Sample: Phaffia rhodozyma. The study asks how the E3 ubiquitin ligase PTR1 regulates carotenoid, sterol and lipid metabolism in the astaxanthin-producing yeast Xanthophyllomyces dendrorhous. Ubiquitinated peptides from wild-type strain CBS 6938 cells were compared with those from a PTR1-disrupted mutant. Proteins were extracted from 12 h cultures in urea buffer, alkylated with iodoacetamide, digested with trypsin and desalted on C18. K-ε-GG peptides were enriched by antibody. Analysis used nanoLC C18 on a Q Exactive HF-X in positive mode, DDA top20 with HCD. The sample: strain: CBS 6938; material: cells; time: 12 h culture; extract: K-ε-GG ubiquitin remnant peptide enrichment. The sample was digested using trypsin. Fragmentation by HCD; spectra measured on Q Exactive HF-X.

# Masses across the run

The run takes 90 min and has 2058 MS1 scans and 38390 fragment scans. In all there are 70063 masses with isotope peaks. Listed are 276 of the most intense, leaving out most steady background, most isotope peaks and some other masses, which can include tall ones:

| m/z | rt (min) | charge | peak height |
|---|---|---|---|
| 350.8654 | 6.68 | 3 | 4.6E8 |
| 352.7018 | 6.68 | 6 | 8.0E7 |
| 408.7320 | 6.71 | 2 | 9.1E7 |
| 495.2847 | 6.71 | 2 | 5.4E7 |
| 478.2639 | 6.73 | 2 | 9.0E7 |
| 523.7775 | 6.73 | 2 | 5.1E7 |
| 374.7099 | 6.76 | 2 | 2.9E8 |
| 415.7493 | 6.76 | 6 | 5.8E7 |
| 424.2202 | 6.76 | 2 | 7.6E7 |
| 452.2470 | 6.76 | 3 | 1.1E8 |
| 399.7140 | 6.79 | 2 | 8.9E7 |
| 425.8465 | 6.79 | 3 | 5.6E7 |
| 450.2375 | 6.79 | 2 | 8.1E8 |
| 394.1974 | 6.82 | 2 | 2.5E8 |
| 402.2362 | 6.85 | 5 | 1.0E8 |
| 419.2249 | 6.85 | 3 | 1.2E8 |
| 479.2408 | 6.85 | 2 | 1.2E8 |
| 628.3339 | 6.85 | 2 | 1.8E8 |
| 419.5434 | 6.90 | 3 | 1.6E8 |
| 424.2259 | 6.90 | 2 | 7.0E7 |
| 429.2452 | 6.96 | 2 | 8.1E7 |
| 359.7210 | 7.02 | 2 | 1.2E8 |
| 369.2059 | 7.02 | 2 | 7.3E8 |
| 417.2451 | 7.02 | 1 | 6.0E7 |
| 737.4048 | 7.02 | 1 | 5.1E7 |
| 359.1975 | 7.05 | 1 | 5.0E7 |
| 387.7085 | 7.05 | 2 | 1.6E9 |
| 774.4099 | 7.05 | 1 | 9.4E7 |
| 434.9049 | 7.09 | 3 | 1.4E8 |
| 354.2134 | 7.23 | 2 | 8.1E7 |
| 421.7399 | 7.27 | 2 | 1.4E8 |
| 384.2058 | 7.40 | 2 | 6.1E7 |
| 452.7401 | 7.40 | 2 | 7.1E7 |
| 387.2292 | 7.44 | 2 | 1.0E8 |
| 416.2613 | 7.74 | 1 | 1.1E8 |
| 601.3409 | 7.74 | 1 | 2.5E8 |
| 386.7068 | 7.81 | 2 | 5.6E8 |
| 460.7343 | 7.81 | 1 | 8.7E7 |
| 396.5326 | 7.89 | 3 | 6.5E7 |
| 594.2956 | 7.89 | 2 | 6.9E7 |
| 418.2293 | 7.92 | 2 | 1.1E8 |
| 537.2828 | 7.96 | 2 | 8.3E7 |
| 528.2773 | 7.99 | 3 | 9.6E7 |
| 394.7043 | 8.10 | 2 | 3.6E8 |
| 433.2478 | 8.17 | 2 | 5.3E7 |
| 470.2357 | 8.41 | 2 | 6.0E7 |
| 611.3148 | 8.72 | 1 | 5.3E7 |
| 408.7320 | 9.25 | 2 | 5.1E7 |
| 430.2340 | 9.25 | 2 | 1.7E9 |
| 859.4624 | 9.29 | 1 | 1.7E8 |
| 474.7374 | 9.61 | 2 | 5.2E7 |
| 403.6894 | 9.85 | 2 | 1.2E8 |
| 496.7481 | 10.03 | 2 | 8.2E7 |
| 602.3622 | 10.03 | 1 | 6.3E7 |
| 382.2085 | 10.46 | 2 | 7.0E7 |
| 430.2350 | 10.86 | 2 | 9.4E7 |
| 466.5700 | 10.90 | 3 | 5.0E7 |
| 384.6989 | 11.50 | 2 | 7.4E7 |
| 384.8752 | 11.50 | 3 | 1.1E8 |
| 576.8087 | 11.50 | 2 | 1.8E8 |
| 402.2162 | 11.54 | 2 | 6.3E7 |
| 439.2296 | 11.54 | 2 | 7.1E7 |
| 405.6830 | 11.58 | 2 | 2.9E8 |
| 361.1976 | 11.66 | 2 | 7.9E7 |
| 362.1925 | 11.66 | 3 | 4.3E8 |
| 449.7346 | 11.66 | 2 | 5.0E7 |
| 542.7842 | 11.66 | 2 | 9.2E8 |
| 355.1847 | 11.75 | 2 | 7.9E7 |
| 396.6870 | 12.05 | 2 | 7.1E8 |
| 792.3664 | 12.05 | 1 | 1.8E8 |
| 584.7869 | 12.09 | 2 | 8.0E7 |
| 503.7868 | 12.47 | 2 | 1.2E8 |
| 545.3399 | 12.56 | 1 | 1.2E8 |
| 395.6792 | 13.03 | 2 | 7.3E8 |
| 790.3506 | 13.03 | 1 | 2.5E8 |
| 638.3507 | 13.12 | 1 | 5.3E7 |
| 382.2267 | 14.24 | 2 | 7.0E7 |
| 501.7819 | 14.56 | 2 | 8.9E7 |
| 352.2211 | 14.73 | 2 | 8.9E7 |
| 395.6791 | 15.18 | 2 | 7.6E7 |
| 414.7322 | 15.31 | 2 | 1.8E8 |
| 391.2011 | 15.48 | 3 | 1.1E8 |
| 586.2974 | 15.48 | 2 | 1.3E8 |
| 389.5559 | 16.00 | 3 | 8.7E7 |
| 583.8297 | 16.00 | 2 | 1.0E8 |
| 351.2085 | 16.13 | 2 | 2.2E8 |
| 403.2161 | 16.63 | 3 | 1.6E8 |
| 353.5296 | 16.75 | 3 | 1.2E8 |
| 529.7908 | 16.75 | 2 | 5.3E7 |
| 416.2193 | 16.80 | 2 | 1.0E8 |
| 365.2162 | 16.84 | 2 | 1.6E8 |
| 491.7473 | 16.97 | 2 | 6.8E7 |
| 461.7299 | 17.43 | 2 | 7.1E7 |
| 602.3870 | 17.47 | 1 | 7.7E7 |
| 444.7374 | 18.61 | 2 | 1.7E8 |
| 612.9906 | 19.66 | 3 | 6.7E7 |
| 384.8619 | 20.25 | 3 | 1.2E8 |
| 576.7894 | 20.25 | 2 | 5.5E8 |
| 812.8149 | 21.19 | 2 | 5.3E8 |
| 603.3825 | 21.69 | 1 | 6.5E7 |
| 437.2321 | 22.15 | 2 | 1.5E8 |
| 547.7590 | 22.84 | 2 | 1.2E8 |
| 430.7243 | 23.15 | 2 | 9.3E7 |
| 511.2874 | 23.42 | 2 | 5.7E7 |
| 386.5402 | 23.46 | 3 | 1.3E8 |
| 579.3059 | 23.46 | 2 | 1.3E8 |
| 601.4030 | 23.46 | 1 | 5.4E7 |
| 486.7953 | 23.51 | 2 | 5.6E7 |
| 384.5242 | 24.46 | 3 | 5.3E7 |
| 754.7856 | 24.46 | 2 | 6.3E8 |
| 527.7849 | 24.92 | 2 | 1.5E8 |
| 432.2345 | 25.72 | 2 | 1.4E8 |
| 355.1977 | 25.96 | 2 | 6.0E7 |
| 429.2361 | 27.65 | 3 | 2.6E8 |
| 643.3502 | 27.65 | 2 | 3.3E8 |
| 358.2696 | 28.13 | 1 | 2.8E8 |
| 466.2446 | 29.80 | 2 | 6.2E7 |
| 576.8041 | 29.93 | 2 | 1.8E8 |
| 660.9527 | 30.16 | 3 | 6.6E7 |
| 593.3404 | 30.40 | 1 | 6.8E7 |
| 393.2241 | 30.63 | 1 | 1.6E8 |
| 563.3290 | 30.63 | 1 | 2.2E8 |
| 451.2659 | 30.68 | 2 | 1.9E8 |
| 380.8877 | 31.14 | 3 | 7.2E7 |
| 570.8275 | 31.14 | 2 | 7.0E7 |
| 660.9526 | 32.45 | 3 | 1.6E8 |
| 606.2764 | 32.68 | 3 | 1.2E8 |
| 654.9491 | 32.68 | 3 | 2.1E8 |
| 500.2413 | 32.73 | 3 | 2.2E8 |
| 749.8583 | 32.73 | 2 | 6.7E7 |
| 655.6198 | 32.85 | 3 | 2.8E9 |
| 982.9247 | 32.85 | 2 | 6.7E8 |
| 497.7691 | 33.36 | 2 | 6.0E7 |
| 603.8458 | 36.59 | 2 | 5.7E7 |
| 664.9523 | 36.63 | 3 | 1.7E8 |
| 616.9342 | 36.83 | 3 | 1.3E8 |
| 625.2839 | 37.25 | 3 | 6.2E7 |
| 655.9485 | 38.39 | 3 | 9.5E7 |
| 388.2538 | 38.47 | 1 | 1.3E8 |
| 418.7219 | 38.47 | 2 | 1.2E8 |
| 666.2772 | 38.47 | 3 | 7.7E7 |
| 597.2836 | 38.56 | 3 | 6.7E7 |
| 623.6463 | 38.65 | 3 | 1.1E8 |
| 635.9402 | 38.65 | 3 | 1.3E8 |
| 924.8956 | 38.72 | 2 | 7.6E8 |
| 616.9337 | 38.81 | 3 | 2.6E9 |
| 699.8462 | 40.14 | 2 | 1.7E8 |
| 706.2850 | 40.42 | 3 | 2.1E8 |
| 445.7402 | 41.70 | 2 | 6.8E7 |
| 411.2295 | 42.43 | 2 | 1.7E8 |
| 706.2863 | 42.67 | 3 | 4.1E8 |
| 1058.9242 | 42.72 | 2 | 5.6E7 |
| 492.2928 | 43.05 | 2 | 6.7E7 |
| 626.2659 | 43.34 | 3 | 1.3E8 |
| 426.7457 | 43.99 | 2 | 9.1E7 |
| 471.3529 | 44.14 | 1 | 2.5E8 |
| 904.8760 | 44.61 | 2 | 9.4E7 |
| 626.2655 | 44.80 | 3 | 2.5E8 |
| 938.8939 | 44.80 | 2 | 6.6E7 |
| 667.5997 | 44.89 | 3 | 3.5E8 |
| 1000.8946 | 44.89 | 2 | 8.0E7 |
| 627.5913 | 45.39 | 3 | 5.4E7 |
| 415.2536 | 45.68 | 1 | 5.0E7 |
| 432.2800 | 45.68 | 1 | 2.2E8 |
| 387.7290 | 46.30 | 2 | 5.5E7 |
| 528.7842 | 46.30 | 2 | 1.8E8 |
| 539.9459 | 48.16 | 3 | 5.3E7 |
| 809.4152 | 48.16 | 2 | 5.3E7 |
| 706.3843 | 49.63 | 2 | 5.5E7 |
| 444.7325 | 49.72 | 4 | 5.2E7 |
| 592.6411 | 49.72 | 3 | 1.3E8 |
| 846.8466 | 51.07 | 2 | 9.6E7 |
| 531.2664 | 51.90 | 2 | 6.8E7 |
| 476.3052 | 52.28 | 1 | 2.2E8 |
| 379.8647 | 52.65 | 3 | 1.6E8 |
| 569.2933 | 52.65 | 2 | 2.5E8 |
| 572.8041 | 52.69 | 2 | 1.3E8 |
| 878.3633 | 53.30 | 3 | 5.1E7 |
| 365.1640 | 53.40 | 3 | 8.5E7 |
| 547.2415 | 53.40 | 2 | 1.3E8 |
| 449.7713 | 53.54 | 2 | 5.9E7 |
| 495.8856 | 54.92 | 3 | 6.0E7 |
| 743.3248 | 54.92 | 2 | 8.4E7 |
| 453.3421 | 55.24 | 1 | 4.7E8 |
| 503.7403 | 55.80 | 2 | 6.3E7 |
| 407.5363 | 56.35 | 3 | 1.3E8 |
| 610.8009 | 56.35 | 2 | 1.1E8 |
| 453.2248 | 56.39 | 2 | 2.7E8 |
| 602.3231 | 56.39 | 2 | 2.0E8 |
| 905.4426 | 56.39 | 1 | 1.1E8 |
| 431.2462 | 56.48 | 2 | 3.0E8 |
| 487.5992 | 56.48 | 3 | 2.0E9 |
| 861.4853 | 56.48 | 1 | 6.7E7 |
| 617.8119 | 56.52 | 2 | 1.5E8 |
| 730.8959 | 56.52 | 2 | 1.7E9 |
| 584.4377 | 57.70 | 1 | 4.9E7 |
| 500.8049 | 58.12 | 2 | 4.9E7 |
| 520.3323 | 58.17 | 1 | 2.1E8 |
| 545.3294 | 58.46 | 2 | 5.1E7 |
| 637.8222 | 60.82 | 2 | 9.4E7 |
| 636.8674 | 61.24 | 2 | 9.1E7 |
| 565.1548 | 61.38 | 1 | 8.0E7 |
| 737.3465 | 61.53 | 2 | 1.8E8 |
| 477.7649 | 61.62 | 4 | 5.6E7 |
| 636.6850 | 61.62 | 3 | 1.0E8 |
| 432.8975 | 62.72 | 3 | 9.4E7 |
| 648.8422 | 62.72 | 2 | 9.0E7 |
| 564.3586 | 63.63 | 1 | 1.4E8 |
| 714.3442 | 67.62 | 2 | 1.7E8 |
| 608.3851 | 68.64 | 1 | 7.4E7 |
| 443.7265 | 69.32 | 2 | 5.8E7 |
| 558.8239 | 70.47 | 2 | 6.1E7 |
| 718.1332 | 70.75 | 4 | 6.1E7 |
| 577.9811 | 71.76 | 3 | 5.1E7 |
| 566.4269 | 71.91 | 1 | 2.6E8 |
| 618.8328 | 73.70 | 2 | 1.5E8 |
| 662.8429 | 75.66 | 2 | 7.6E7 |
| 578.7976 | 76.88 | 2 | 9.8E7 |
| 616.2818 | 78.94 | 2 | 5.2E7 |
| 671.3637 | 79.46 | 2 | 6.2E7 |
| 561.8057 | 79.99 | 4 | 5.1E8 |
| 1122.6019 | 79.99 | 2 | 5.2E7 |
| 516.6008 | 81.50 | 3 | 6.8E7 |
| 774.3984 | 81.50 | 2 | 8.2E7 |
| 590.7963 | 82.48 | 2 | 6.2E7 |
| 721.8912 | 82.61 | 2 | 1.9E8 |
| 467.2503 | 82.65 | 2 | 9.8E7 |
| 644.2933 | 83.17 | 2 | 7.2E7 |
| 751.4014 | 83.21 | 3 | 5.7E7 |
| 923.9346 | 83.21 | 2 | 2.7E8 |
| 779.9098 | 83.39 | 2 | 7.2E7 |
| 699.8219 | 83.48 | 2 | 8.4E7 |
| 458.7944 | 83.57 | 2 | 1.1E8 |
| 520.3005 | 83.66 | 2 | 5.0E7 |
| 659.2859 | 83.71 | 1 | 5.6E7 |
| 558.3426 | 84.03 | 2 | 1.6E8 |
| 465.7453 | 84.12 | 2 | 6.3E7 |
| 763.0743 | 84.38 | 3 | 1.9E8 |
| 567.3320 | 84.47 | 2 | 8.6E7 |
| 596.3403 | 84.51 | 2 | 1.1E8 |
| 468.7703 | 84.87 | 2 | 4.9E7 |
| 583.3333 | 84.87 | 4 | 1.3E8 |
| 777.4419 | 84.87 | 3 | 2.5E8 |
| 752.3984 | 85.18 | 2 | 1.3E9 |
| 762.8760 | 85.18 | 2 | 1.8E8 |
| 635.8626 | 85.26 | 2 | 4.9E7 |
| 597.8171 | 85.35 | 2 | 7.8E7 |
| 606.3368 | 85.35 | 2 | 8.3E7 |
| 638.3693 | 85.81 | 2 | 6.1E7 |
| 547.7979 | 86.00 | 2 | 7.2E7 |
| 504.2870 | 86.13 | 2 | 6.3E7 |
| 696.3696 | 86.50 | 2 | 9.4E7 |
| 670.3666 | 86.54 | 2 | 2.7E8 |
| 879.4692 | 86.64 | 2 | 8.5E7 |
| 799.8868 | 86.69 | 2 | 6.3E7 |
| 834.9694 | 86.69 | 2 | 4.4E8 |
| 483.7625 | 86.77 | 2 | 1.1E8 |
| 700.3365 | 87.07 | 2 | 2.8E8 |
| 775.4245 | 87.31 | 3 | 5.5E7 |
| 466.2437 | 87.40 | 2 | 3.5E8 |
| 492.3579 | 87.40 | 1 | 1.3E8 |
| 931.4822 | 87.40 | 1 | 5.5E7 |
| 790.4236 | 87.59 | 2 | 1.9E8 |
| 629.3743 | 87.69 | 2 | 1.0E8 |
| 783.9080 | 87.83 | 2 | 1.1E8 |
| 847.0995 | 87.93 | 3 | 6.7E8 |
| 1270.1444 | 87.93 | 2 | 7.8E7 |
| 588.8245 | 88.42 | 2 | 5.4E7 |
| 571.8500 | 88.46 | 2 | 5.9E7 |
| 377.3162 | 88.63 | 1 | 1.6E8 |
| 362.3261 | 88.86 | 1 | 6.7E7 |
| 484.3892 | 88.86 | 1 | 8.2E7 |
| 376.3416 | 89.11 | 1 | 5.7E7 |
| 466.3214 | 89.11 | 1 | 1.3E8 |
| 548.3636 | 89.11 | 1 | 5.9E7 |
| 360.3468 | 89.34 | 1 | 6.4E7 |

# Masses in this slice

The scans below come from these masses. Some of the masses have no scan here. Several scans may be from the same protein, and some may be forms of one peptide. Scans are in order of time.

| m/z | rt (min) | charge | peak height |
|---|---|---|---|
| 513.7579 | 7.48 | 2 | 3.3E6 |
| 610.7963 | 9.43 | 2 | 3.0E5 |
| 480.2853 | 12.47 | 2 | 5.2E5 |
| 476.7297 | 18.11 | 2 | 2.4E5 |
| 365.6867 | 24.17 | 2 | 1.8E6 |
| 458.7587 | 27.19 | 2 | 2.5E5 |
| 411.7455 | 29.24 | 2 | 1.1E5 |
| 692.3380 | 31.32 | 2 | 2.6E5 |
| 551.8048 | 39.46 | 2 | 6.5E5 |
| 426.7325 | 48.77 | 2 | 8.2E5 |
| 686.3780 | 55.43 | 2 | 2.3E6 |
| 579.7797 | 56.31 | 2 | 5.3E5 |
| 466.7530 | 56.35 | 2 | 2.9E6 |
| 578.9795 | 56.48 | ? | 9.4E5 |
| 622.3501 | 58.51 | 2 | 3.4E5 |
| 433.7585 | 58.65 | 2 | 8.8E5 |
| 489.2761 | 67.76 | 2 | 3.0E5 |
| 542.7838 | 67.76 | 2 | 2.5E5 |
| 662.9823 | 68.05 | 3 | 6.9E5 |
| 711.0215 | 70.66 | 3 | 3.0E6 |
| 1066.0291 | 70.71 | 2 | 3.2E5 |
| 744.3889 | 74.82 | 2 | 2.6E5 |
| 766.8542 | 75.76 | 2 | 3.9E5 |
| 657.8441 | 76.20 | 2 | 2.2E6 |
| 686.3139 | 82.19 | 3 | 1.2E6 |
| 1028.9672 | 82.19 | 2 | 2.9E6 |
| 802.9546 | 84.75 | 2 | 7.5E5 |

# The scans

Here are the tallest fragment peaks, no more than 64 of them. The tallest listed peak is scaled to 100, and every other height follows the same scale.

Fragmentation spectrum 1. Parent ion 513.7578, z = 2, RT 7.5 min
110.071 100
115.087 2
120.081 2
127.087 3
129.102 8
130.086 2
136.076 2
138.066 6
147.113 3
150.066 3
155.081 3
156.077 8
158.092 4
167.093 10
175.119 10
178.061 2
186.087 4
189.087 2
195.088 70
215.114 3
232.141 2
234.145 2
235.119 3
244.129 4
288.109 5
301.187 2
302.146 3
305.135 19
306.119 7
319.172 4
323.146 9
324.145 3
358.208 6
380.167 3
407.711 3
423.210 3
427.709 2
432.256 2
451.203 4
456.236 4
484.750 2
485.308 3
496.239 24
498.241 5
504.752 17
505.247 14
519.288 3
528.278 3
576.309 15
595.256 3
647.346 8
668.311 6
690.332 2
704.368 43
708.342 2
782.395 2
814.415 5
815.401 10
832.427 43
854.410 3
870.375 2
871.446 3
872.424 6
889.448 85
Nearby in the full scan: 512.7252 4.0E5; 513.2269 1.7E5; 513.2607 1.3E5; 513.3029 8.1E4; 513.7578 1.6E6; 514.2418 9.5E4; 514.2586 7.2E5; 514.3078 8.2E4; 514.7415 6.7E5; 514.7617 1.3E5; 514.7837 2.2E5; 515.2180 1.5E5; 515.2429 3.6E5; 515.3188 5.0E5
Candidate: HGQGAGSISGR [99%]
Peak assignments: 110.071 is imm(H), 889.448 is y10, 195.088 is b2, 704.368 is y8, 832.427 is y9, 305.135 is b3-H2O, 504.752 is precursor-H2O(2+), 576.309 is y6, 505.247 is precursor-NH3(2+), 815.401 is y9-NH3, 175.119 is y1, 167.093 is a2, 323.146 is b3, 647.346 is y7, 306.119 is b3-NH3, 872.424 is y10-NH3, 814.415 is y9-H2O, 451.203 is b5, 319.172 is y3, 186.087 is int(GQ), 158.092 is y1-NH3, 302.146 is y3-NH3, 380.167 is b4, 519.288 is y5, 407.711 is y9-H2O(2+), 595.256 is b7, 423.210 is a5, 215.114 is y2-NH3, 432.256 is y4, 232.141 is y2, 690.332 is b8-H2O, 708.342 is b8

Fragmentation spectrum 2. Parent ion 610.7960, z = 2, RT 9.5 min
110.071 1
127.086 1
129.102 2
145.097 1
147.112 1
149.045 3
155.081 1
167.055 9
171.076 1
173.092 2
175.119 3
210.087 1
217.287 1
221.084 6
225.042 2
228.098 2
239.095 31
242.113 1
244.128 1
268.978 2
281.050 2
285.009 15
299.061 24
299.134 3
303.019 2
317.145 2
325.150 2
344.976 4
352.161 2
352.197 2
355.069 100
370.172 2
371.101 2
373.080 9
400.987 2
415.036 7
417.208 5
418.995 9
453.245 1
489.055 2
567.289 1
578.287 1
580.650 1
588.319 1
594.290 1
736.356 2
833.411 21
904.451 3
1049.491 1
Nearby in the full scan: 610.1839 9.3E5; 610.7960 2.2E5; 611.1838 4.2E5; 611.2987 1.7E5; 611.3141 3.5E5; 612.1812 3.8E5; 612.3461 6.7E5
Candidate: GSTAAPGTTGTGSR [90%]
Peak assignments: 833.411 is y9, 417.208 is y9(2+), 175.119 is y1, 299.134 is b4-H2O, 904.451 is y10, 228.098 is b3-H2O, 370.172 is b5-H2O, 317.145 is b4, 736.356 is y8, 578.287 is y6

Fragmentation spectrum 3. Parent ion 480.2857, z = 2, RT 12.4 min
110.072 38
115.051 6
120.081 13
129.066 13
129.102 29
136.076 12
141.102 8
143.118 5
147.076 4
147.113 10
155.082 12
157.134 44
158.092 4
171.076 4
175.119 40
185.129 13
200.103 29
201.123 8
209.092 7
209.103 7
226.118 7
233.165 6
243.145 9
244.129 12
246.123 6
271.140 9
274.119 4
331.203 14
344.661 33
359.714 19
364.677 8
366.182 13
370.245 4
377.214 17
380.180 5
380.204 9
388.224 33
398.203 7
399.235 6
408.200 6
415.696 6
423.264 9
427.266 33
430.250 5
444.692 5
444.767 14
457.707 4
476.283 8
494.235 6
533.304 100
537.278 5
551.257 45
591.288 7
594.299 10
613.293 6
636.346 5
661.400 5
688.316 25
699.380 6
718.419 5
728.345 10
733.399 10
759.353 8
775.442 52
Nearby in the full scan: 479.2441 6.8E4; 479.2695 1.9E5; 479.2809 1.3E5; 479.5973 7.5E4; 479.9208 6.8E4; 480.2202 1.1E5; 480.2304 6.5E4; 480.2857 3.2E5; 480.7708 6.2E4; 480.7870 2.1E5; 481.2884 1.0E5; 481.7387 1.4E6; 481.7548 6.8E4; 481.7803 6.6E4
Candidate: ALK(+114.04)GVTTR [99%]
Peak assignments: 533.304 is y5, 775.442 is y6, 157.134 is a2, 175.119 is y1, 427.266 is b3, 388.224 is y6(2+), 377.214 is y3, 444.767 is y7(2+), 185.129 is b2, 476.283 is y4, 399.235 is int(K(+114.04)GV), 158.092 is y1-NH3

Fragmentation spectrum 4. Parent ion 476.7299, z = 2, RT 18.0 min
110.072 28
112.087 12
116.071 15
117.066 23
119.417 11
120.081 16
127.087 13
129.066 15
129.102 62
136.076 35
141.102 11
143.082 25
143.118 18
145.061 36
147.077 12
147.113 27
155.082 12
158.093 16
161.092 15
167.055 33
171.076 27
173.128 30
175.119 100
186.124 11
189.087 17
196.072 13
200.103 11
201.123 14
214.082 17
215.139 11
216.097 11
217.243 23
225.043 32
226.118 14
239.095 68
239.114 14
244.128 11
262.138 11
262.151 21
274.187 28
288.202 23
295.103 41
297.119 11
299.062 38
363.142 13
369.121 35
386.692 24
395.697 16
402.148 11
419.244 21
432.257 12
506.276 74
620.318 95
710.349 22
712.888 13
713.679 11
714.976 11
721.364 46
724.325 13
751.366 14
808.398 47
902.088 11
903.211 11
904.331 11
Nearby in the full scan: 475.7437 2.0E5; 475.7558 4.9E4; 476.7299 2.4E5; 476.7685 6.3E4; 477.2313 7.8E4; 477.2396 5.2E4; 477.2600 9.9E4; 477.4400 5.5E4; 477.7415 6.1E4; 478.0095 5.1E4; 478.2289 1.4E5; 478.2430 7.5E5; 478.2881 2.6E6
Candidate: GSSTNSMLR [99%]
Peak assignments: 175.119 is y1, 620.318 is y5, 506.276 is y4, 808.398 is y7, 721.364 is y6, 145.061 is b2, 288.202 is y2, 117.066 is a2, 419.244 is y3, 214.082 is b3-H2O, 158.093 is y1-NH3, 395.697 is y7-H2O(2+), 112.087 is imm(R-NH3)

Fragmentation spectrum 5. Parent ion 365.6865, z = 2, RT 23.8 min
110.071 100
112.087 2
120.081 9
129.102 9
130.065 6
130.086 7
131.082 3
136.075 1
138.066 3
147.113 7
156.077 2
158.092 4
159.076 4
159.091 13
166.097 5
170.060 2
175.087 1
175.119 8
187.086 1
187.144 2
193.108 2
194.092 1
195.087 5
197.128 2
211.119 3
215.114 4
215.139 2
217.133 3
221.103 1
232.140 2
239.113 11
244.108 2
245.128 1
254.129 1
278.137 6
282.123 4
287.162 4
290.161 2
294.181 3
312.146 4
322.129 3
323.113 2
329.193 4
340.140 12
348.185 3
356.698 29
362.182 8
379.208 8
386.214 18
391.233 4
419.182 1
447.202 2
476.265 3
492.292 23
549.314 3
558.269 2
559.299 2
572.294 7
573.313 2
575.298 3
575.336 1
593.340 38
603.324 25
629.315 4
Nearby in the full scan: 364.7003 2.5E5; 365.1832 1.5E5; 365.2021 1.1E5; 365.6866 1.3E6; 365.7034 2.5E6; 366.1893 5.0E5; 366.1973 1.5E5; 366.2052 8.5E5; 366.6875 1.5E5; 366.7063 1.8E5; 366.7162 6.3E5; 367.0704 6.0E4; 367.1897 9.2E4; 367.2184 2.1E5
Candidate: TGWGPGR [99%]
Peak assignments: 386.214 is y4, 159.091 is imm(W), 175.119 is y1, 572.294 is y5, 278.137 is y5-NH3(2+), 215.114 is y2-NH3, 158.092 is y1-NH3, 629.315 is y6, 329.193 is y3, 159.076 is b2, 131.082 is a2, 232.140 is y2, 112.087 is imm(R-NH3)

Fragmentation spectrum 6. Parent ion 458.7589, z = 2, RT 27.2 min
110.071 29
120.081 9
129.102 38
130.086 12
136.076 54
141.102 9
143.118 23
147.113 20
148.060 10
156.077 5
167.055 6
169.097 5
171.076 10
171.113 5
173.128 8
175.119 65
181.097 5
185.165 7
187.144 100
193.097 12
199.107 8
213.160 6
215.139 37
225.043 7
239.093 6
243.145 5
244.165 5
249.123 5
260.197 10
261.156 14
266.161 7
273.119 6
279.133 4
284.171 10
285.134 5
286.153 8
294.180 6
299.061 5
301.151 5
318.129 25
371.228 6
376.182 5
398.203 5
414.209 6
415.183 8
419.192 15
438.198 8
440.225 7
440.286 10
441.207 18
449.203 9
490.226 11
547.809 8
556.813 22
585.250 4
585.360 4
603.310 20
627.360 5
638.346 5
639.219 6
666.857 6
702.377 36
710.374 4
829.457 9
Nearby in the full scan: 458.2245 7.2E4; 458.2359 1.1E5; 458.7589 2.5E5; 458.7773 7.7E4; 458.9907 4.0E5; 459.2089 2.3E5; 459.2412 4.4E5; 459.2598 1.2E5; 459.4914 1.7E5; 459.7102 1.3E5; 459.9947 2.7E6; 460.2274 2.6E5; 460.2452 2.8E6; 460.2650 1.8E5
Candidate: TLVLNDNK [99%]
Peak assignments: 187.144 is a2, 129.102 is y1-H2O, 215.139 is b2, 702.377 is y6, 147.113 is y1, 603.310 is y5, 261.156 is y2, 130.086 is y1-NH3, 490.226 is y4, 440.286 is int(LVLN), 638.346 is b6-H2O, 243.145 is y2-H2O, 376.182 is y3

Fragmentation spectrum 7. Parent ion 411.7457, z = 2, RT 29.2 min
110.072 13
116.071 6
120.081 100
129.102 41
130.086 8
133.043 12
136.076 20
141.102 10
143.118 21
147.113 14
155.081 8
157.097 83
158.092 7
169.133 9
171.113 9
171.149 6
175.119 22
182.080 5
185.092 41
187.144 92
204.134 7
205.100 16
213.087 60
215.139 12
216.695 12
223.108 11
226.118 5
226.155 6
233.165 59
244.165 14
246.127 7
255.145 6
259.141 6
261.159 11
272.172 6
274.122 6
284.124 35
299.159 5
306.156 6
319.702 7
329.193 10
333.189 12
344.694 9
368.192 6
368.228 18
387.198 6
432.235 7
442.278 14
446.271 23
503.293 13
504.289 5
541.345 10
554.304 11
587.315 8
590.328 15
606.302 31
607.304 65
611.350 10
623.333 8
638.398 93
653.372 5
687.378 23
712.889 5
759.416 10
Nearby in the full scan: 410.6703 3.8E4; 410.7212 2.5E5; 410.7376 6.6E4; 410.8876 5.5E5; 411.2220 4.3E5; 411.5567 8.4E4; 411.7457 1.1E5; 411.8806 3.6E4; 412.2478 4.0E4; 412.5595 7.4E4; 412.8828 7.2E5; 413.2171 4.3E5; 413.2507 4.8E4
Candidate: SPPVLGPR [99%]
Peak assignments: 638.398 is y6, 157.097 is a2, 185.092 is b2, 175.119 is y1, 368.228 is y7(2+), 442.278 is y4, 541.345 is y5, 329.193 is y3, 158.092 is y1-NH3, 319.702 is y6(2+), 255.145 is y2-NH3, 272.172 is y2

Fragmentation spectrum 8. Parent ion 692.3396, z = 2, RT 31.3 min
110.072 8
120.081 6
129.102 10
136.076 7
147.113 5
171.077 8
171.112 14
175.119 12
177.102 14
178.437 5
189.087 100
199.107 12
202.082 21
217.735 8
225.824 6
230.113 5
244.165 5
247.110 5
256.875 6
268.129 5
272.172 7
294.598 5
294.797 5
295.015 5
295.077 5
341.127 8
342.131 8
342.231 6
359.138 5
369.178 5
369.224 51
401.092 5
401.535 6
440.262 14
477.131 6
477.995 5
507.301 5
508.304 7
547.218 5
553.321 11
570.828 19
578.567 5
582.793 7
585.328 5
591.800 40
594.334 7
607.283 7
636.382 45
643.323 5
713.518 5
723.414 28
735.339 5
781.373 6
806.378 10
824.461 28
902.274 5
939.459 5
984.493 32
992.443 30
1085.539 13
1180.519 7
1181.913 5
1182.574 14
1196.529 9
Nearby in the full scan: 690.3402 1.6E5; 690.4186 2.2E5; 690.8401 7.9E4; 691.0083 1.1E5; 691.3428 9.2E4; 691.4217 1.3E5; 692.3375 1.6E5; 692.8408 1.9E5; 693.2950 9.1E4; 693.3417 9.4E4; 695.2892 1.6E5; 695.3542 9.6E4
Candidate: SNPTC(+57.02)TSPVAPPR [99%]
Peak assignments: 189.087 is int(TS), 369.224 is y3, 636.382 is y6, 591.800 is y11(2+), 984.493 is y9, 824.461 is y8, 723.414 is y7, 202.082 is b2, 171.112 is int(VA), 440.262 is y4, 1085.539 is y10, 175.119 is y1, 199.107 is int(PT), 171.077 is int(TS-H2O), 341.127 is int(PTC(+57.02)-H2O), 272.172 is y2, 582.793 is y11-H2O(2+), 547.218 is int(PTC(+57.02)TS), 359.138 is int(PTC(+57.02))

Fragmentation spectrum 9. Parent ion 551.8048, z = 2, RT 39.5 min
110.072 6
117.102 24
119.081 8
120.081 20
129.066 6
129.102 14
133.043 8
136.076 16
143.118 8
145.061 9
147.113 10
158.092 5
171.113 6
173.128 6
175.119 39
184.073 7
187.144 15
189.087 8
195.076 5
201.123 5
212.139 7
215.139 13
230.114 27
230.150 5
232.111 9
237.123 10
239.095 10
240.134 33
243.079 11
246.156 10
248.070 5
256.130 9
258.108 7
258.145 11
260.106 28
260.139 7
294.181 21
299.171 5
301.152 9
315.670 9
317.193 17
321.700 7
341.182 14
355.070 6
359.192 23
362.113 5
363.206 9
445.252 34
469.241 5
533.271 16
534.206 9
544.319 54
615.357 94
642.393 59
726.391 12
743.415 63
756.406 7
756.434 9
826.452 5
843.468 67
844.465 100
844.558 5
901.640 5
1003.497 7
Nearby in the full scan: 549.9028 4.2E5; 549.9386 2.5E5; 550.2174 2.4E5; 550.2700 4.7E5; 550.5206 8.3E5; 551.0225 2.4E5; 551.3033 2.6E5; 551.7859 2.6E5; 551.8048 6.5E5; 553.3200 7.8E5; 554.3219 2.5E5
Candidate: GSITQAVQAAR picked at isotope +1 [99%]
Peak assignments: 844.465 is y8, 615.357 is y6, 743.415 is y7, 544.319 is y5, 175.119 is y1, 445.252 is y4, 240.134 is b3-H2O, 230.114 is int(TQ), 359.192 is b4, 317.193 is y3, 187.144 is int(IT-CO), 341.182 is b4-H2O, 215.139 is int(IT), 726.391 is y7-NH3, 258.145 is b3, 246.156 is y2, 301.152 is int(TQA), 145.061 is b2, 143.118 is int(AV-CO), 173.128 is int(SI-CO), 171.113 is int(AV), 158.092 is y1-NH3, 826.452 is y8-H2O, 201.123 is int(SI), 230.150 is a3, 299.171 is int(QAV), 469.241 is b5-H2O

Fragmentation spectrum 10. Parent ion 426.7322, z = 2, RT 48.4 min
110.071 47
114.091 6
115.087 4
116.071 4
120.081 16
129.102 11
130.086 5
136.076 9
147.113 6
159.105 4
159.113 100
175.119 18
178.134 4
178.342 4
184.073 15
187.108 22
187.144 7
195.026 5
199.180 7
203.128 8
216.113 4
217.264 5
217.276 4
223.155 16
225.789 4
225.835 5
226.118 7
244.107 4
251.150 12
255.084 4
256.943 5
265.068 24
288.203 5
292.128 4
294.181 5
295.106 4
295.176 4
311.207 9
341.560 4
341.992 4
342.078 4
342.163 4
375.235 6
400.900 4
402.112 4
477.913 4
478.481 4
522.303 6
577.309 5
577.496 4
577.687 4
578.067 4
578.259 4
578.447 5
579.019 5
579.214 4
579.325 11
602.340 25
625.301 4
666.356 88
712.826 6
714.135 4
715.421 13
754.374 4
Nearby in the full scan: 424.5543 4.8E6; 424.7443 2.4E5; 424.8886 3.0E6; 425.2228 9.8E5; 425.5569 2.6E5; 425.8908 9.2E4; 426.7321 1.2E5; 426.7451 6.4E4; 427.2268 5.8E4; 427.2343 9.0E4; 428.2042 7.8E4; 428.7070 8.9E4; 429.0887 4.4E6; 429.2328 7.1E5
Candidate: SVSGFSLR [99%]
Peak assignments: 159.113 is a2, 666.356 is y6, 187.108 is b2, 175.119 is y1, 120.081 is imm(F), 579.325 is y5, 375.235 is y3, 522.303 is y4, 288.203 is y2, 292.128 is int(SGF)

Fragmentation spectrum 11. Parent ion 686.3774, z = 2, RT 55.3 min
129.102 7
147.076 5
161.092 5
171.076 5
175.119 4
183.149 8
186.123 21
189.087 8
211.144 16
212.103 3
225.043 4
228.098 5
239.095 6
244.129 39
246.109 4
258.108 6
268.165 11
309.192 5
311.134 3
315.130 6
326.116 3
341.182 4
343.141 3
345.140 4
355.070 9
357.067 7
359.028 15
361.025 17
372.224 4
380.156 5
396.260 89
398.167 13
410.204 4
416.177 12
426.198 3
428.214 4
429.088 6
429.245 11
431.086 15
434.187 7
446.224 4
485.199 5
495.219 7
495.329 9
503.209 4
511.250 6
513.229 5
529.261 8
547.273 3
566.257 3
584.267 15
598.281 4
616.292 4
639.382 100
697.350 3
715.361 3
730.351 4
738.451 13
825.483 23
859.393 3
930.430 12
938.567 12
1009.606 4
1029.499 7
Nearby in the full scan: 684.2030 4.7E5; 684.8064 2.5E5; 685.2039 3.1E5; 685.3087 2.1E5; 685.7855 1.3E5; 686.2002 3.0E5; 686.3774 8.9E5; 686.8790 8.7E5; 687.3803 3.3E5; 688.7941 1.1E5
Candidate: TSSSALSVPLGKPQ [99%]
Peak assignments: 639.382 is y6, 396.260 is int(PLGK), 244.129 is y2, 825.483 is y8, 186.123 is int(GK), 211.144 is int(PL), 738.451 is y7, 938.567 is y9, 416.177 is b5-H2O, 429.245 is y4, 268.165 is int(PLG), 189.087 is b2, 183.149 is int(PL-CO), 529.261 is b6-H2O, 434.187 is b5, 258.108 is b3-H2O, 147.076 is y1, 228.098 is int(SSA-H2O), 171.076 is b2-H2O, 161.092 is a2, 372.224 is y3, 345.140 is b4-H2O, 246.109 is int(SSA), 616.292 is b7-H2O, 1009.606 is y10, 547.273 is b6, 715.361 is b8-H2O

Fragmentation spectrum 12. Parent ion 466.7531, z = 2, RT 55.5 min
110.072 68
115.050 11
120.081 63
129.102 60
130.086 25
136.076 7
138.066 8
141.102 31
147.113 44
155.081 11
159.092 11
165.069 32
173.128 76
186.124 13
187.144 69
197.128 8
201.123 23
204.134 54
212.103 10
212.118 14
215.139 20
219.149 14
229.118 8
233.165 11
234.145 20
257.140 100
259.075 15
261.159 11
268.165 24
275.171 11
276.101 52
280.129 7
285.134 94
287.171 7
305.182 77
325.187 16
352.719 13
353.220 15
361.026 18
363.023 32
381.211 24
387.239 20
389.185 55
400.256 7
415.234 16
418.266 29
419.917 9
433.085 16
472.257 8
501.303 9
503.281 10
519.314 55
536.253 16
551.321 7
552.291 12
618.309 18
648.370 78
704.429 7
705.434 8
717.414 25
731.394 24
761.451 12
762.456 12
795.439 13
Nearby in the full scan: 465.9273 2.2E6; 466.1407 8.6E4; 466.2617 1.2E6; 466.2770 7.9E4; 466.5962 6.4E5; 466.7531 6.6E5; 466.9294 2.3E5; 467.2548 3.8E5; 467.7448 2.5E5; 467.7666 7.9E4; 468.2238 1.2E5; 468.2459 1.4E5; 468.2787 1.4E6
Candidate: HFPGIFSK [99%]
Peak assignments: 257.140 is a2, 285.134 is b2, 648.370 is y6, 110.072 is imm(H), 120.081 is imm(F), 129.102 is y1-H2O, 147.113 is y1, 130.086 is y1-NH3, 381.211 is y3, 268.165 is int(PGI), 234.145 is y2, 415.234 is int(FPGI), 795.439 is y7, 552.291 is b5, 551.321 is y5

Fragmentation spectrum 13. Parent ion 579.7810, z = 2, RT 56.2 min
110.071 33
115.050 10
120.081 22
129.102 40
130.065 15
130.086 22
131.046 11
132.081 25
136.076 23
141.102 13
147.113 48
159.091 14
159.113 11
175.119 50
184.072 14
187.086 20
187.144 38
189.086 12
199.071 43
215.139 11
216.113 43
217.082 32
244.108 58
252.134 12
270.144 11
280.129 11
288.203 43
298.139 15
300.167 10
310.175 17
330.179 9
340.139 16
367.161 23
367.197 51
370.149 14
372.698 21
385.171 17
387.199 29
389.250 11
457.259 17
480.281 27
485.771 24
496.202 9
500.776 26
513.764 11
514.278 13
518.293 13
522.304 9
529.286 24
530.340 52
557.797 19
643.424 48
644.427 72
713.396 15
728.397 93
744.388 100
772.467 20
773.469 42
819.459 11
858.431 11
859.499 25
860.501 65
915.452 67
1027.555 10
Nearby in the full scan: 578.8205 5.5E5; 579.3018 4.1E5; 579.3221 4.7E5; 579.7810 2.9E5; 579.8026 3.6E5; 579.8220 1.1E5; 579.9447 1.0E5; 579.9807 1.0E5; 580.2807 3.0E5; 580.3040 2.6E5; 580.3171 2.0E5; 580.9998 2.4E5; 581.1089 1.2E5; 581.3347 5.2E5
Candidate: GWGNPEETLR [99%]
Peak assignments: 744.388 is y6, 915.452 is y8, 244.108 is b2, 175.119 is y1, 288.203 is y2, 216.113 is a2, 372.698 is y6(2+), 159.091 is imm(W), 518.293 is y4, 858.431 is y7, 389.250 is y3

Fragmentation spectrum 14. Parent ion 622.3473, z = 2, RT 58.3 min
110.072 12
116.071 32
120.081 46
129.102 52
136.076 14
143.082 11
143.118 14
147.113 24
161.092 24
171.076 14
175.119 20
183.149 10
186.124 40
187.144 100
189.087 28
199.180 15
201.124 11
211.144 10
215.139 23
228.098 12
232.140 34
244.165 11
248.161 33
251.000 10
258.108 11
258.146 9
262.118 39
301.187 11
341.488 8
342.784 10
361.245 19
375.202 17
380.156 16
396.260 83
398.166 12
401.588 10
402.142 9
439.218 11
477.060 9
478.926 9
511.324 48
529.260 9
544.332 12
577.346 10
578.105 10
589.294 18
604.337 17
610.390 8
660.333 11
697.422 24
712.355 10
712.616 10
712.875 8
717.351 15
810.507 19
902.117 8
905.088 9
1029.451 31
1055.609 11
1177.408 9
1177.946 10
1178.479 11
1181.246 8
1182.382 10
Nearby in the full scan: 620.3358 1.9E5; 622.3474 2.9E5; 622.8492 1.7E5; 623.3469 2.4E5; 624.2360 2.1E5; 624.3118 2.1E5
Compared with scan 11, the neutral mass is about 128.06 Da lighter. Recurring here: scan 11's b2. Shifted by that mass: that scan's y2 to 116.071 (y1 here), y3 to 244.165 (y2 here), y4 to 301.187 (y3 here), y6 to 511.324 (y5 here), y7 to 610.390 (y6 here).
Candidate: TSSSALSVPLGKP [99%]
Peak assignments: 396.260 is y4-H2O, 511.324 is y5, 116.071 is y1, 189.087 is b2, 161.092 is a2, 697.422 is y7, 810.507 is y8, 171.076 is b2-H2O, 1055.609 is y11, 244.165 is y2, 301.187 is y3, 258.108 is b3-H2O, 529.260 is b6-H2O, 610.390 is y6

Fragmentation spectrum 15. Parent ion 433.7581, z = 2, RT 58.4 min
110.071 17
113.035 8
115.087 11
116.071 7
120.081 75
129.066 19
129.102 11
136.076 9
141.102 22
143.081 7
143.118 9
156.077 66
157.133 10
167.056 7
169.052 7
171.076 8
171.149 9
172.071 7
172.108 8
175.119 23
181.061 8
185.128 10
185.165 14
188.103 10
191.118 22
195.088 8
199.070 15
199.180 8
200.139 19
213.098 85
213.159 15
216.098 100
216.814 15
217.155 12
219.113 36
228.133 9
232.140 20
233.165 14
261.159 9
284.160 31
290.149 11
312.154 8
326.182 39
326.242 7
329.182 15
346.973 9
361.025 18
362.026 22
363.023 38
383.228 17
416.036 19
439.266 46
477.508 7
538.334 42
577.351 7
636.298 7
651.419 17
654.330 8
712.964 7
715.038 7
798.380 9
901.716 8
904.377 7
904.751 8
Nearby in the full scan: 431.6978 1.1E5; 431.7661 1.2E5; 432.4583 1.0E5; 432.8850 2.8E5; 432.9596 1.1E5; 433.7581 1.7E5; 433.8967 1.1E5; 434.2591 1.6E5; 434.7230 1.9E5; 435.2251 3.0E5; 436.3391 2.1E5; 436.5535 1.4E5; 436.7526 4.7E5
Candidate: TNIVLLGH [99%]
Peak assignments: 216.098 is b2, 213.098 is y2, 156.077 is y1, 439.266 is y4, 538.334 is y5, 326.182 is y3, 200.139 is int(NI-CO), 651.419 is y6, 110.071 is imm(H), 329.182 is b3, 199.070 is b2-NH3, 213.159 is int(IV), 185.165 is int(IV-CO), 188.103 is a2, 228.133 is int(NI), 195.088 is y2-H2O, 312.154 is b3-NH3, 326.242 is int(IVL)

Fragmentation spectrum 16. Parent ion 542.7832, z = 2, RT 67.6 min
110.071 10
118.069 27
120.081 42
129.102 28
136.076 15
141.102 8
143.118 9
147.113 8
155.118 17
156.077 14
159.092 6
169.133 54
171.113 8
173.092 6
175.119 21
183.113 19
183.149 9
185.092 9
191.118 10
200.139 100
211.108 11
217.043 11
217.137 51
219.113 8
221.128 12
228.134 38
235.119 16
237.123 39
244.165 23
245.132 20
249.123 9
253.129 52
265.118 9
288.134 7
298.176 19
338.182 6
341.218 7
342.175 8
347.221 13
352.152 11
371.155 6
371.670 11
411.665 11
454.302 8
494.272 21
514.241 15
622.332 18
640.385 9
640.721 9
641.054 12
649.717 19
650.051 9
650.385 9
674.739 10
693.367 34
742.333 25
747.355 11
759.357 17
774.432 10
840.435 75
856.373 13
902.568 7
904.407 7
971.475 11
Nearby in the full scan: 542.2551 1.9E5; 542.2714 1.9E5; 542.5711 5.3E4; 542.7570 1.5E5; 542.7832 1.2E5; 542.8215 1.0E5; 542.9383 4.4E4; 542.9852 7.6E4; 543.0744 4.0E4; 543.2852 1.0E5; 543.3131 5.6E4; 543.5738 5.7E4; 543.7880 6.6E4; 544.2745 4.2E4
Candidate: LMFAQGVYR [99%]
Peak assignments: 840.435 is y7, 217.137 is a2, 120.081 is imm(F), 693.367 is y6, 175.119 is y1, 494.272 is y4, 245.132 is b2, 622.332 is y5, 136.076 is imm(Y), 971.475 is y8, 338.182 is y2

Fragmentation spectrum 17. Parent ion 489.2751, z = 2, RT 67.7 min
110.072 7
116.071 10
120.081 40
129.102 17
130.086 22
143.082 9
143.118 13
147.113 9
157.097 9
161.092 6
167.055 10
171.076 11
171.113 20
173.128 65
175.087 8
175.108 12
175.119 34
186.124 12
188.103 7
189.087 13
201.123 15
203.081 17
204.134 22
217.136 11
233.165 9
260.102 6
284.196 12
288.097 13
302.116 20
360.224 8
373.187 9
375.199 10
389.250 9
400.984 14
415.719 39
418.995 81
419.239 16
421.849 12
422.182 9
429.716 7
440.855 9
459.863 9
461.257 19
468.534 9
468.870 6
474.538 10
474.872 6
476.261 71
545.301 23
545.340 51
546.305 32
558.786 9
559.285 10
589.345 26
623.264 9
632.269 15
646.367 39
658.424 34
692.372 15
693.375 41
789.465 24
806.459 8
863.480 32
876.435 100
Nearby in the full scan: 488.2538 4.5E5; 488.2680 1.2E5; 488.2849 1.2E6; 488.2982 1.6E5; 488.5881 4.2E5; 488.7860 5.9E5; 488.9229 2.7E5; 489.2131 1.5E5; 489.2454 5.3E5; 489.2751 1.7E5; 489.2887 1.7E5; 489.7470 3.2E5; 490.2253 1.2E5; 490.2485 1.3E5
Candidate: STMLGVLTR [99%]
Peak assignments: 545.340 is y5, 175.119 is y1, 658.424 is y6, 789.465 is y7, 302.116 is b3-H2O, 189.087 is b2, 171.076 is b2-H2O, 389.250 is y3, 161.092 is a2

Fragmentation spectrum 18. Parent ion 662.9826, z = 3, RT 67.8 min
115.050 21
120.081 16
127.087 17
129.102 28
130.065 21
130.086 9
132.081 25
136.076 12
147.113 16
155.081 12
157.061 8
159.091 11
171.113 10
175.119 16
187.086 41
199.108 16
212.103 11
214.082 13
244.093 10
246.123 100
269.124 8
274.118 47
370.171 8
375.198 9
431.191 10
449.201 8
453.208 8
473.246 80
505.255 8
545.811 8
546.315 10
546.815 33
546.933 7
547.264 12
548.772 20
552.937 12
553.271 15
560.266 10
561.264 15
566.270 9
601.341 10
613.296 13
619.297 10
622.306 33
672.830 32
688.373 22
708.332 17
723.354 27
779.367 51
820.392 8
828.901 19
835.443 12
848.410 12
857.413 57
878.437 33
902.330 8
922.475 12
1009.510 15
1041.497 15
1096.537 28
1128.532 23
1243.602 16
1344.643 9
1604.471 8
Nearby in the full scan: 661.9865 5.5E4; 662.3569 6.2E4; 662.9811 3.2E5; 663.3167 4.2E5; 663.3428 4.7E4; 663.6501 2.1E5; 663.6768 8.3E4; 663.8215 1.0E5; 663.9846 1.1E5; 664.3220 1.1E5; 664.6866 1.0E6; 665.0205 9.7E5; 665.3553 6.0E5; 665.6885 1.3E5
Candidate: SWGPNTTFSSSFSKPSGGR [99%]
Peak assignments: 246.123 is a2, 473.246 is y5, 857.413 is y17(2+), 274.118 is b2, 622.306 is y12(2+), 672.830 is y13(2+), 1096.537 is y11, 723.354 is y14(2+), 688.373 is y7, 115.050 is int(GG), 548.772 is y11(2+), 828.901 is y16(2+), 127.087 is int(GP-CO), 120.081 is imm(F), 1243.602 is y12, 175.119 is y1, 561.264 is int(PNTTF), 553.271 is y16(3+) 13C, 1009.510 is y10, 613.296 is y12-H2O(2+), 155.081 is int(GP), 835.443 is y8, 848.410 is y17-H2O(2+), 552.937 is y16(3+), 922.475 is y9, 212.103 is int(PN), 159.091 is imm(W), 601.341 is y6, 1344.643 is y13, 505.255 is y10(2+), 370.171 is int(GPNT), 820.392 is y16-NH3(2+), 269.124 is int(GPN)

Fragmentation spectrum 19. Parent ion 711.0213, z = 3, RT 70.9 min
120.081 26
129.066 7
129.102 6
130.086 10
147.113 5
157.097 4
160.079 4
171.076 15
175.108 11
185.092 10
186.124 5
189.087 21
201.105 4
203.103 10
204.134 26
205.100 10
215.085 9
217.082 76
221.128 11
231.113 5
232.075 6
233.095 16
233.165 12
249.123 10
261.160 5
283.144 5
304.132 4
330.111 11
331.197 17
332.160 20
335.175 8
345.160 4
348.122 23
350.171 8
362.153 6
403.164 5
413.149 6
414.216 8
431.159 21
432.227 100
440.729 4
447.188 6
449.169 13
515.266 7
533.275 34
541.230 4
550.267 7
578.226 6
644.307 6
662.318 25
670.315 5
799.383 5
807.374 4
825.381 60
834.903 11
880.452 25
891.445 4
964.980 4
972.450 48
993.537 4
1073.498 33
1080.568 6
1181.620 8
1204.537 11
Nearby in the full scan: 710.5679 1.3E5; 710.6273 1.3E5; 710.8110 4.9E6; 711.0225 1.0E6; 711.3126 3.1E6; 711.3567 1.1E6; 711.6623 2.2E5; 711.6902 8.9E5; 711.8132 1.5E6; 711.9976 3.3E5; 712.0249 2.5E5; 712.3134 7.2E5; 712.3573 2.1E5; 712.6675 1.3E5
Candidate: TTFIAC(+57.02)AGQTSLPLSHDPSK [99%]
Peak assignments: 120.081 is imm(F), 880.452 is y8, 332.160 is b3-H2O, 331.197 is y3, 834.903 is y16(2+), 175.108 is a2, 203.103 is b2, 130.086 is y1-NH3, 185.092 is b2-H2O, 1181.620 is y11, 350.171 is b3, 129.102 is y1-H2O, 1080.568 is y10, 147.113 is y1, 799.383 is y15(2+), 670.315 is y6, 891.445 is y17(2+), 157.097 is y3-H2O(2+), 440.729 is y8(2+), 345.160 is int(IAC(+57.02)), 964.980 is y18(2+), 993.537 is y9
Probably co-isolated: TDMTFYETPMGK/2 at m/z 710.81, with 204.134 is y2, 217.082 is b2, 335.175 is y3, 348.122 is b3, 432.227 is y4, 449.169 is b4, 533.275 is y5, 662.318 is y6, 825.381 is y7, 972.450 is y8, 1073.498 is y9, 1204.537 is y10

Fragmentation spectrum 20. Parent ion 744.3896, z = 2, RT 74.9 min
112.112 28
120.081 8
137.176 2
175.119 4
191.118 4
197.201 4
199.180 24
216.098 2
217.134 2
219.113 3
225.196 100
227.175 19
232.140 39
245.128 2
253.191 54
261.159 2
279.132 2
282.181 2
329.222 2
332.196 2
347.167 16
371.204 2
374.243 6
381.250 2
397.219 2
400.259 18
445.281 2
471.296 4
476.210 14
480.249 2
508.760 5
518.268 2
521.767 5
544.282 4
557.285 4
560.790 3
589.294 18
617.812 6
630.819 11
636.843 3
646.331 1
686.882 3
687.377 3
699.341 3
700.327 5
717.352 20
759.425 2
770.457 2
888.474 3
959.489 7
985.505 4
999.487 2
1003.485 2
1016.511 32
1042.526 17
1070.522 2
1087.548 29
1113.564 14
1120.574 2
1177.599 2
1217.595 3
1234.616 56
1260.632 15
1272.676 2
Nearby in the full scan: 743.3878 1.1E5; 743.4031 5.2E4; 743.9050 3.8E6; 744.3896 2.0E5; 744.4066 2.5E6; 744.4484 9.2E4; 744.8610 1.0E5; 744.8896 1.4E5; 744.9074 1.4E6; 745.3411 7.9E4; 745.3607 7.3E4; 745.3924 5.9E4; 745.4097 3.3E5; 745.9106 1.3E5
Candidate: TNPSSIEQITELR [90%]
Peak assignments: 175.119 is y1, 636.843 is y11(2+), 888.474 is y7, 1272.676 is y11, 216.098 is b2, 759.425 is y6

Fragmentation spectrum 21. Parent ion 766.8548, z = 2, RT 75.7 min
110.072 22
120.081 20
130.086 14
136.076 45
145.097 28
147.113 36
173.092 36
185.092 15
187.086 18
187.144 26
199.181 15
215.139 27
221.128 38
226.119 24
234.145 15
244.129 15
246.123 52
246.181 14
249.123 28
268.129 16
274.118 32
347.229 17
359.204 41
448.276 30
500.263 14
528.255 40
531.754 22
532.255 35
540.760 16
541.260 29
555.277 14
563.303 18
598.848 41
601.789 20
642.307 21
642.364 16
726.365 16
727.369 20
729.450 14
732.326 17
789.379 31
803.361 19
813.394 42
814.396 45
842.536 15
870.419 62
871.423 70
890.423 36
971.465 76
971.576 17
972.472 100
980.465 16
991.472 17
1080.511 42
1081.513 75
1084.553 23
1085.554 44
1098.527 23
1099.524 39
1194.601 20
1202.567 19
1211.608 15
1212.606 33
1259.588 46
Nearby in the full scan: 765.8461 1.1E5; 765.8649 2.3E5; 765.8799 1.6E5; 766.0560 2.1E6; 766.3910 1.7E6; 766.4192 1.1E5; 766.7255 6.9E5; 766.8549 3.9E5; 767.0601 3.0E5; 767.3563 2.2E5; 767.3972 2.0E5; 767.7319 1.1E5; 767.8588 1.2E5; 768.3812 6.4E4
Against scan 18, the neutral mass is about 454.23 Da lighter. The peaks in common include that scan's b2. Shifted by that mass: that scan's y6 to 147.113 (y1 here), y7 to 234.145 (y2 here), y10 to 555.277 (y5 here), y11 to 642.307 (y6 here), y12 to 789.379 (y7 here).
Candidate: SWGPNTTFSSSFSK [99%]
Peak assignments: 246.123 is a2, 1259.588 is y12, 147.113 is y1, 890.423 is y8, 274.118 is b2, 789.379 is y7, 642.307 is y6, 120.081 is imm(F), 601.789 is y11(2+), 1202.567 is y11, 991.472 is y9, 234.145 is y2, 130.086 is y1-NH3, 555.277 is y5

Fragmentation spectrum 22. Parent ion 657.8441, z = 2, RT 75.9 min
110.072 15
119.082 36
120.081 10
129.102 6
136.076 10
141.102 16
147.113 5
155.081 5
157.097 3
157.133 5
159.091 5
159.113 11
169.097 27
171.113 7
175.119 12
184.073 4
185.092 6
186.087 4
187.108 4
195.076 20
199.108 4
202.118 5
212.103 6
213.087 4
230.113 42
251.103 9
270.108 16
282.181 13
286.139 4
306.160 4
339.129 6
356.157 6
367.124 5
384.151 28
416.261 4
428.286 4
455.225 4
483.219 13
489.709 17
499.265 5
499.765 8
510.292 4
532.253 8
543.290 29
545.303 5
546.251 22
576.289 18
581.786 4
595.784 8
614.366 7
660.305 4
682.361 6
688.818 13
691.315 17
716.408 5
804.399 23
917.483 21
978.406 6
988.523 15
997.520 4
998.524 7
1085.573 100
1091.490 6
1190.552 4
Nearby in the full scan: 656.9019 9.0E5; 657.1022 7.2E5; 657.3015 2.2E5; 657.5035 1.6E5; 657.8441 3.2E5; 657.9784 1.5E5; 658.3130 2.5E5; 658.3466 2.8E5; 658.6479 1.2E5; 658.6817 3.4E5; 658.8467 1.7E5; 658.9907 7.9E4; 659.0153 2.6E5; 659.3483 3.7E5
Candidate: TQPALLDNWTR [99%]
Peak assignments: 1085.573 is y9, 230.113 is b2, 543.290 is y9(2+), 804.399 is y6, 917.483 is y7, 576.289 is y4, 691.315 is y5, 988.523 is y8, 282.181 is int(PAL), 175.119 is y1, 212.103 is b2-H2O, 159.091 is imm(W), 202.118 is a2, 510.292 is int(PALLD), 213.087 is b2-NH3

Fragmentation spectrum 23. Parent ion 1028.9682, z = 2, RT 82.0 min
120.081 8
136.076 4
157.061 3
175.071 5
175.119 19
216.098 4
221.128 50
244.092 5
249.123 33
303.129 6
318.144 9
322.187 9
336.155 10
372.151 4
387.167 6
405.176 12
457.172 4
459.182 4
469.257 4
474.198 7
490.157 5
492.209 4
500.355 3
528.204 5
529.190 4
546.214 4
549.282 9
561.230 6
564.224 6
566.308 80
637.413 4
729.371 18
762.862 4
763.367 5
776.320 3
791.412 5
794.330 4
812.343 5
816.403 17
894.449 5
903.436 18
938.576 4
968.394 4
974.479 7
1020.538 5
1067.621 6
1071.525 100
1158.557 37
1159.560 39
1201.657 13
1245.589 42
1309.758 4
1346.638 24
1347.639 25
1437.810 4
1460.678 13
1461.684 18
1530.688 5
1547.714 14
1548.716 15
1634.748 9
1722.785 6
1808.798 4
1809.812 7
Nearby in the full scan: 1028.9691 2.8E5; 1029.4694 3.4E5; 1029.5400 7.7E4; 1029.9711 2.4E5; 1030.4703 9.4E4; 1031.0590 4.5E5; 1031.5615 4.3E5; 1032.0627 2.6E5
Candidate: TFSSSSNTSSPASSYPFFR [99%]
Peak assignments: 1071.525 is y9, 566.308 is y4, 221.128 is a2, 1245.589 is y11, 1159.560 is y10 13C, 1158.557 is y10, 249.123 is b2, 1347.639 is y12 13C, 1346.638 is y12, 175.119 is y1, 903.436 is y7, 729.371 is y5, 1461.684 is y13 13C, 816.403 is y6, 1548.716 is y14 13C, 1547.714 is y14, 1460.678 is y13, 405.176 is b4-H2O, 336.155 is b3, 318.144 is b3-H2O, 1634.748 is y15, 549.282 is y4-NH3, 322.187 is y2, 120.081 is imm(F), 1809.812 is y17 13C, 974.479 is y8, 303.129 is int(SNT), 812.343 is b8, 1530.688 is y14-NH3, 175.071 is int(SS), 216.098 is int(NT), 968.394 is b10-H2O, 1808.798 is y17, 492.209 is b5-H2O, 469.257 is y3, 794.330 is b8-H2O, 136.076 is imm(Y), 157.061 is int(SS-H2O)

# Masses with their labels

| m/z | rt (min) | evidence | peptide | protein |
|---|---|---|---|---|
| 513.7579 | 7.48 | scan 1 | HGQGAGSISGR | Uncharacterized conserved protein (A0A0F7SUZ1) |
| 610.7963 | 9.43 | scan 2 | GSTAAPGTTGTGSR | Uncharacterized conserved protein (A0A0F7SUZ1) |
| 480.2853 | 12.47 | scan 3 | ALK(+114.04)GVTTR | Uncharacterized conserved protein (A0A0F7SUZ1) |
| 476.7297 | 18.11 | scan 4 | GSSTNSMLR | Uncharacterized protein (A0A0F7SMW4) |
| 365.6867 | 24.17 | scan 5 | TGWGPGR | Rossmann-like alpha/beta/alpha sandwich fold (A0A0F7SJL6) |
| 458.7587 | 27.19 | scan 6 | TLVLNDNK | Rossmann-like alpha/beta/alpha sandwich fold (A0A0F7SJL6) |
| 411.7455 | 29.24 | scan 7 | SPPVLGPR | Rossmann-like alpha/beta/alpha sandwich fold (A0A0F7SJL6) |
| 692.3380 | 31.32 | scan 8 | SNPTC(+57.02)TSPVAPPR | Rossmann-like alpha/beta/alpha sandwich fold (A0A0F7SJL6) |
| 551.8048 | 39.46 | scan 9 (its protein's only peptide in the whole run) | GSITQAVQAAR picked at isotope +1 | Nicotinate-nucleotide pyrophosphorylase [carboxylating] (A0A0F7SI00) (rests on one peptide) |
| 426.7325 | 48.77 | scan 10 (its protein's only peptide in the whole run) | SVSGFSLR | Nicotinate-nucleotide pyrophosphorylase [carboxylating] (A0A0F7SI00) (rests on one peptide) |
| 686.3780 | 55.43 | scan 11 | TSSSALSVPLGKPQ | Uncharacterized protein (A0A0F7SMW4) |
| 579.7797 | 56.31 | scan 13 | GWGNPEETLR | HAD-like domain (A0A0F7SWF8) |
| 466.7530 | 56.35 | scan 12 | HFPGIFSK | HAD-like domain (A0A0F7SWF8) |
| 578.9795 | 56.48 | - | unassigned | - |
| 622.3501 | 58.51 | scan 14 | TSSSALSVPLGKP | Uncharacterized protein (A0A0F7SMW4) |
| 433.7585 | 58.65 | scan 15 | TNIVLLGH | Predicted hydrolases or acyltransferases (Alpha/beta hydrolase superfamily) (A0A0F7STZ7) |
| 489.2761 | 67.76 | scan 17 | STMLGVLTR | GTP-binding protein GP-1 (A0A0F7SYT6) |
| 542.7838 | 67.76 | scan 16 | LMFAQGVYR | HAD-like domain (A0A0F7SWF8) |
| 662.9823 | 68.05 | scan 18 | SWGPNTTFSSSFSKPSGGR | Uncharacterized conserved protein (A0A0F7SUZ1) |
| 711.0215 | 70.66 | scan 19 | TTFIAC(+57.02)AGQTSLPLSHDPSK | Mannose-6-phosphate isomerase (A0A0F7SFH5) |
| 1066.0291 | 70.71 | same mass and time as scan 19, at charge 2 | TTFIAC(+57.02)AGQTSLPLSHDPSK | Mannose-6-phosphate isomerase (A0A0F7SFH5) |
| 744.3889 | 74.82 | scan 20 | TNPSSIEQITELR | GTP-binding protein GP-1 (A0A0F7SYT6) |
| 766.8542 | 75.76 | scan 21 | SWGPNTTFSSSFSK | Uncharacterized conserved protein (A0A0F7SUZ1) |
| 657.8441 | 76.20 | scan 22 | TQPALLDNWTR | Predicted hydrolases or acyltransferases (Alpha/beta hydrolase superfamily) (A0A0F7STZ7) |
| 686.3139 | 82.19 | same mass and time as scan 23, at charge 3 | TFSSSSNTSSPASSYPFFR | Uncharacterized protein (A0A0F7SMW4) |
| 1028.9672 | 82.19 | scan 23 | TFSSSSNTSSPASSYPFFR | Uncharacterized protein (A0A0F7SMW4) |
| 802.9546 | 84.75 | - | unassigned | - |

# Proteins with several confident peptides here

- Scans 1, 2, 3, 18 and 21: 5 peptides of Uncharacterized conserved protein (A0A0F7SUZ1, Phaffia rhodozyma). These scans cover residues 104-128, 175-193 and 228-235 of its 253 residues.
- Scans 4, 11, 14 and 23: 4 peptides of Uncharacterized protein (A0A0F7SMW4, Phaffia rhodozyma). These scans cover residues 51-59, 246-264 and 266-279 of its 279 residues.
- Scans 5, 6, 7 and 8: 4 peptides of Rossmann-like alpha/beta/alpha sandwich fold (A0A0F7SJL6, Phaffia rhodozyma). These scans cover residues 162-174, 736-743, 833-839 and 929-936 of its 1258 residues.
- Scans 9 and 10: 2 peptides of Nicotinate-nucleotide pyrophosphorylase [carboxylating] (A0A0F7SI00, Phaffia rhodozyma). These scans cover residues 189-207 of its 327 residues.
- Scans 12, 13 and 16: 3 peptides of HAD-like domain (A0A0F7SWF8, Phaffia rhodozyma). These scans cover residues 47-56, 60-68 and 112-119 of its 237 residues.
- Scans 15 and 22: 2 peptides of Predicted hydrolases or acyltransferases (Alpha/beta hydrolase superfamily) (A0A0F7STZ7, Phaffia rhodozyma). These scans cover residues 100-107 and 256-266 of its 318 residues.
- Scans 17 and 20: 2 peptides of GTP-binding protein GP-1 (A0A0F7SYT6, Phaffia rhodozyma). These scans cover residues 205-217 and 229-237 of its 656 residues.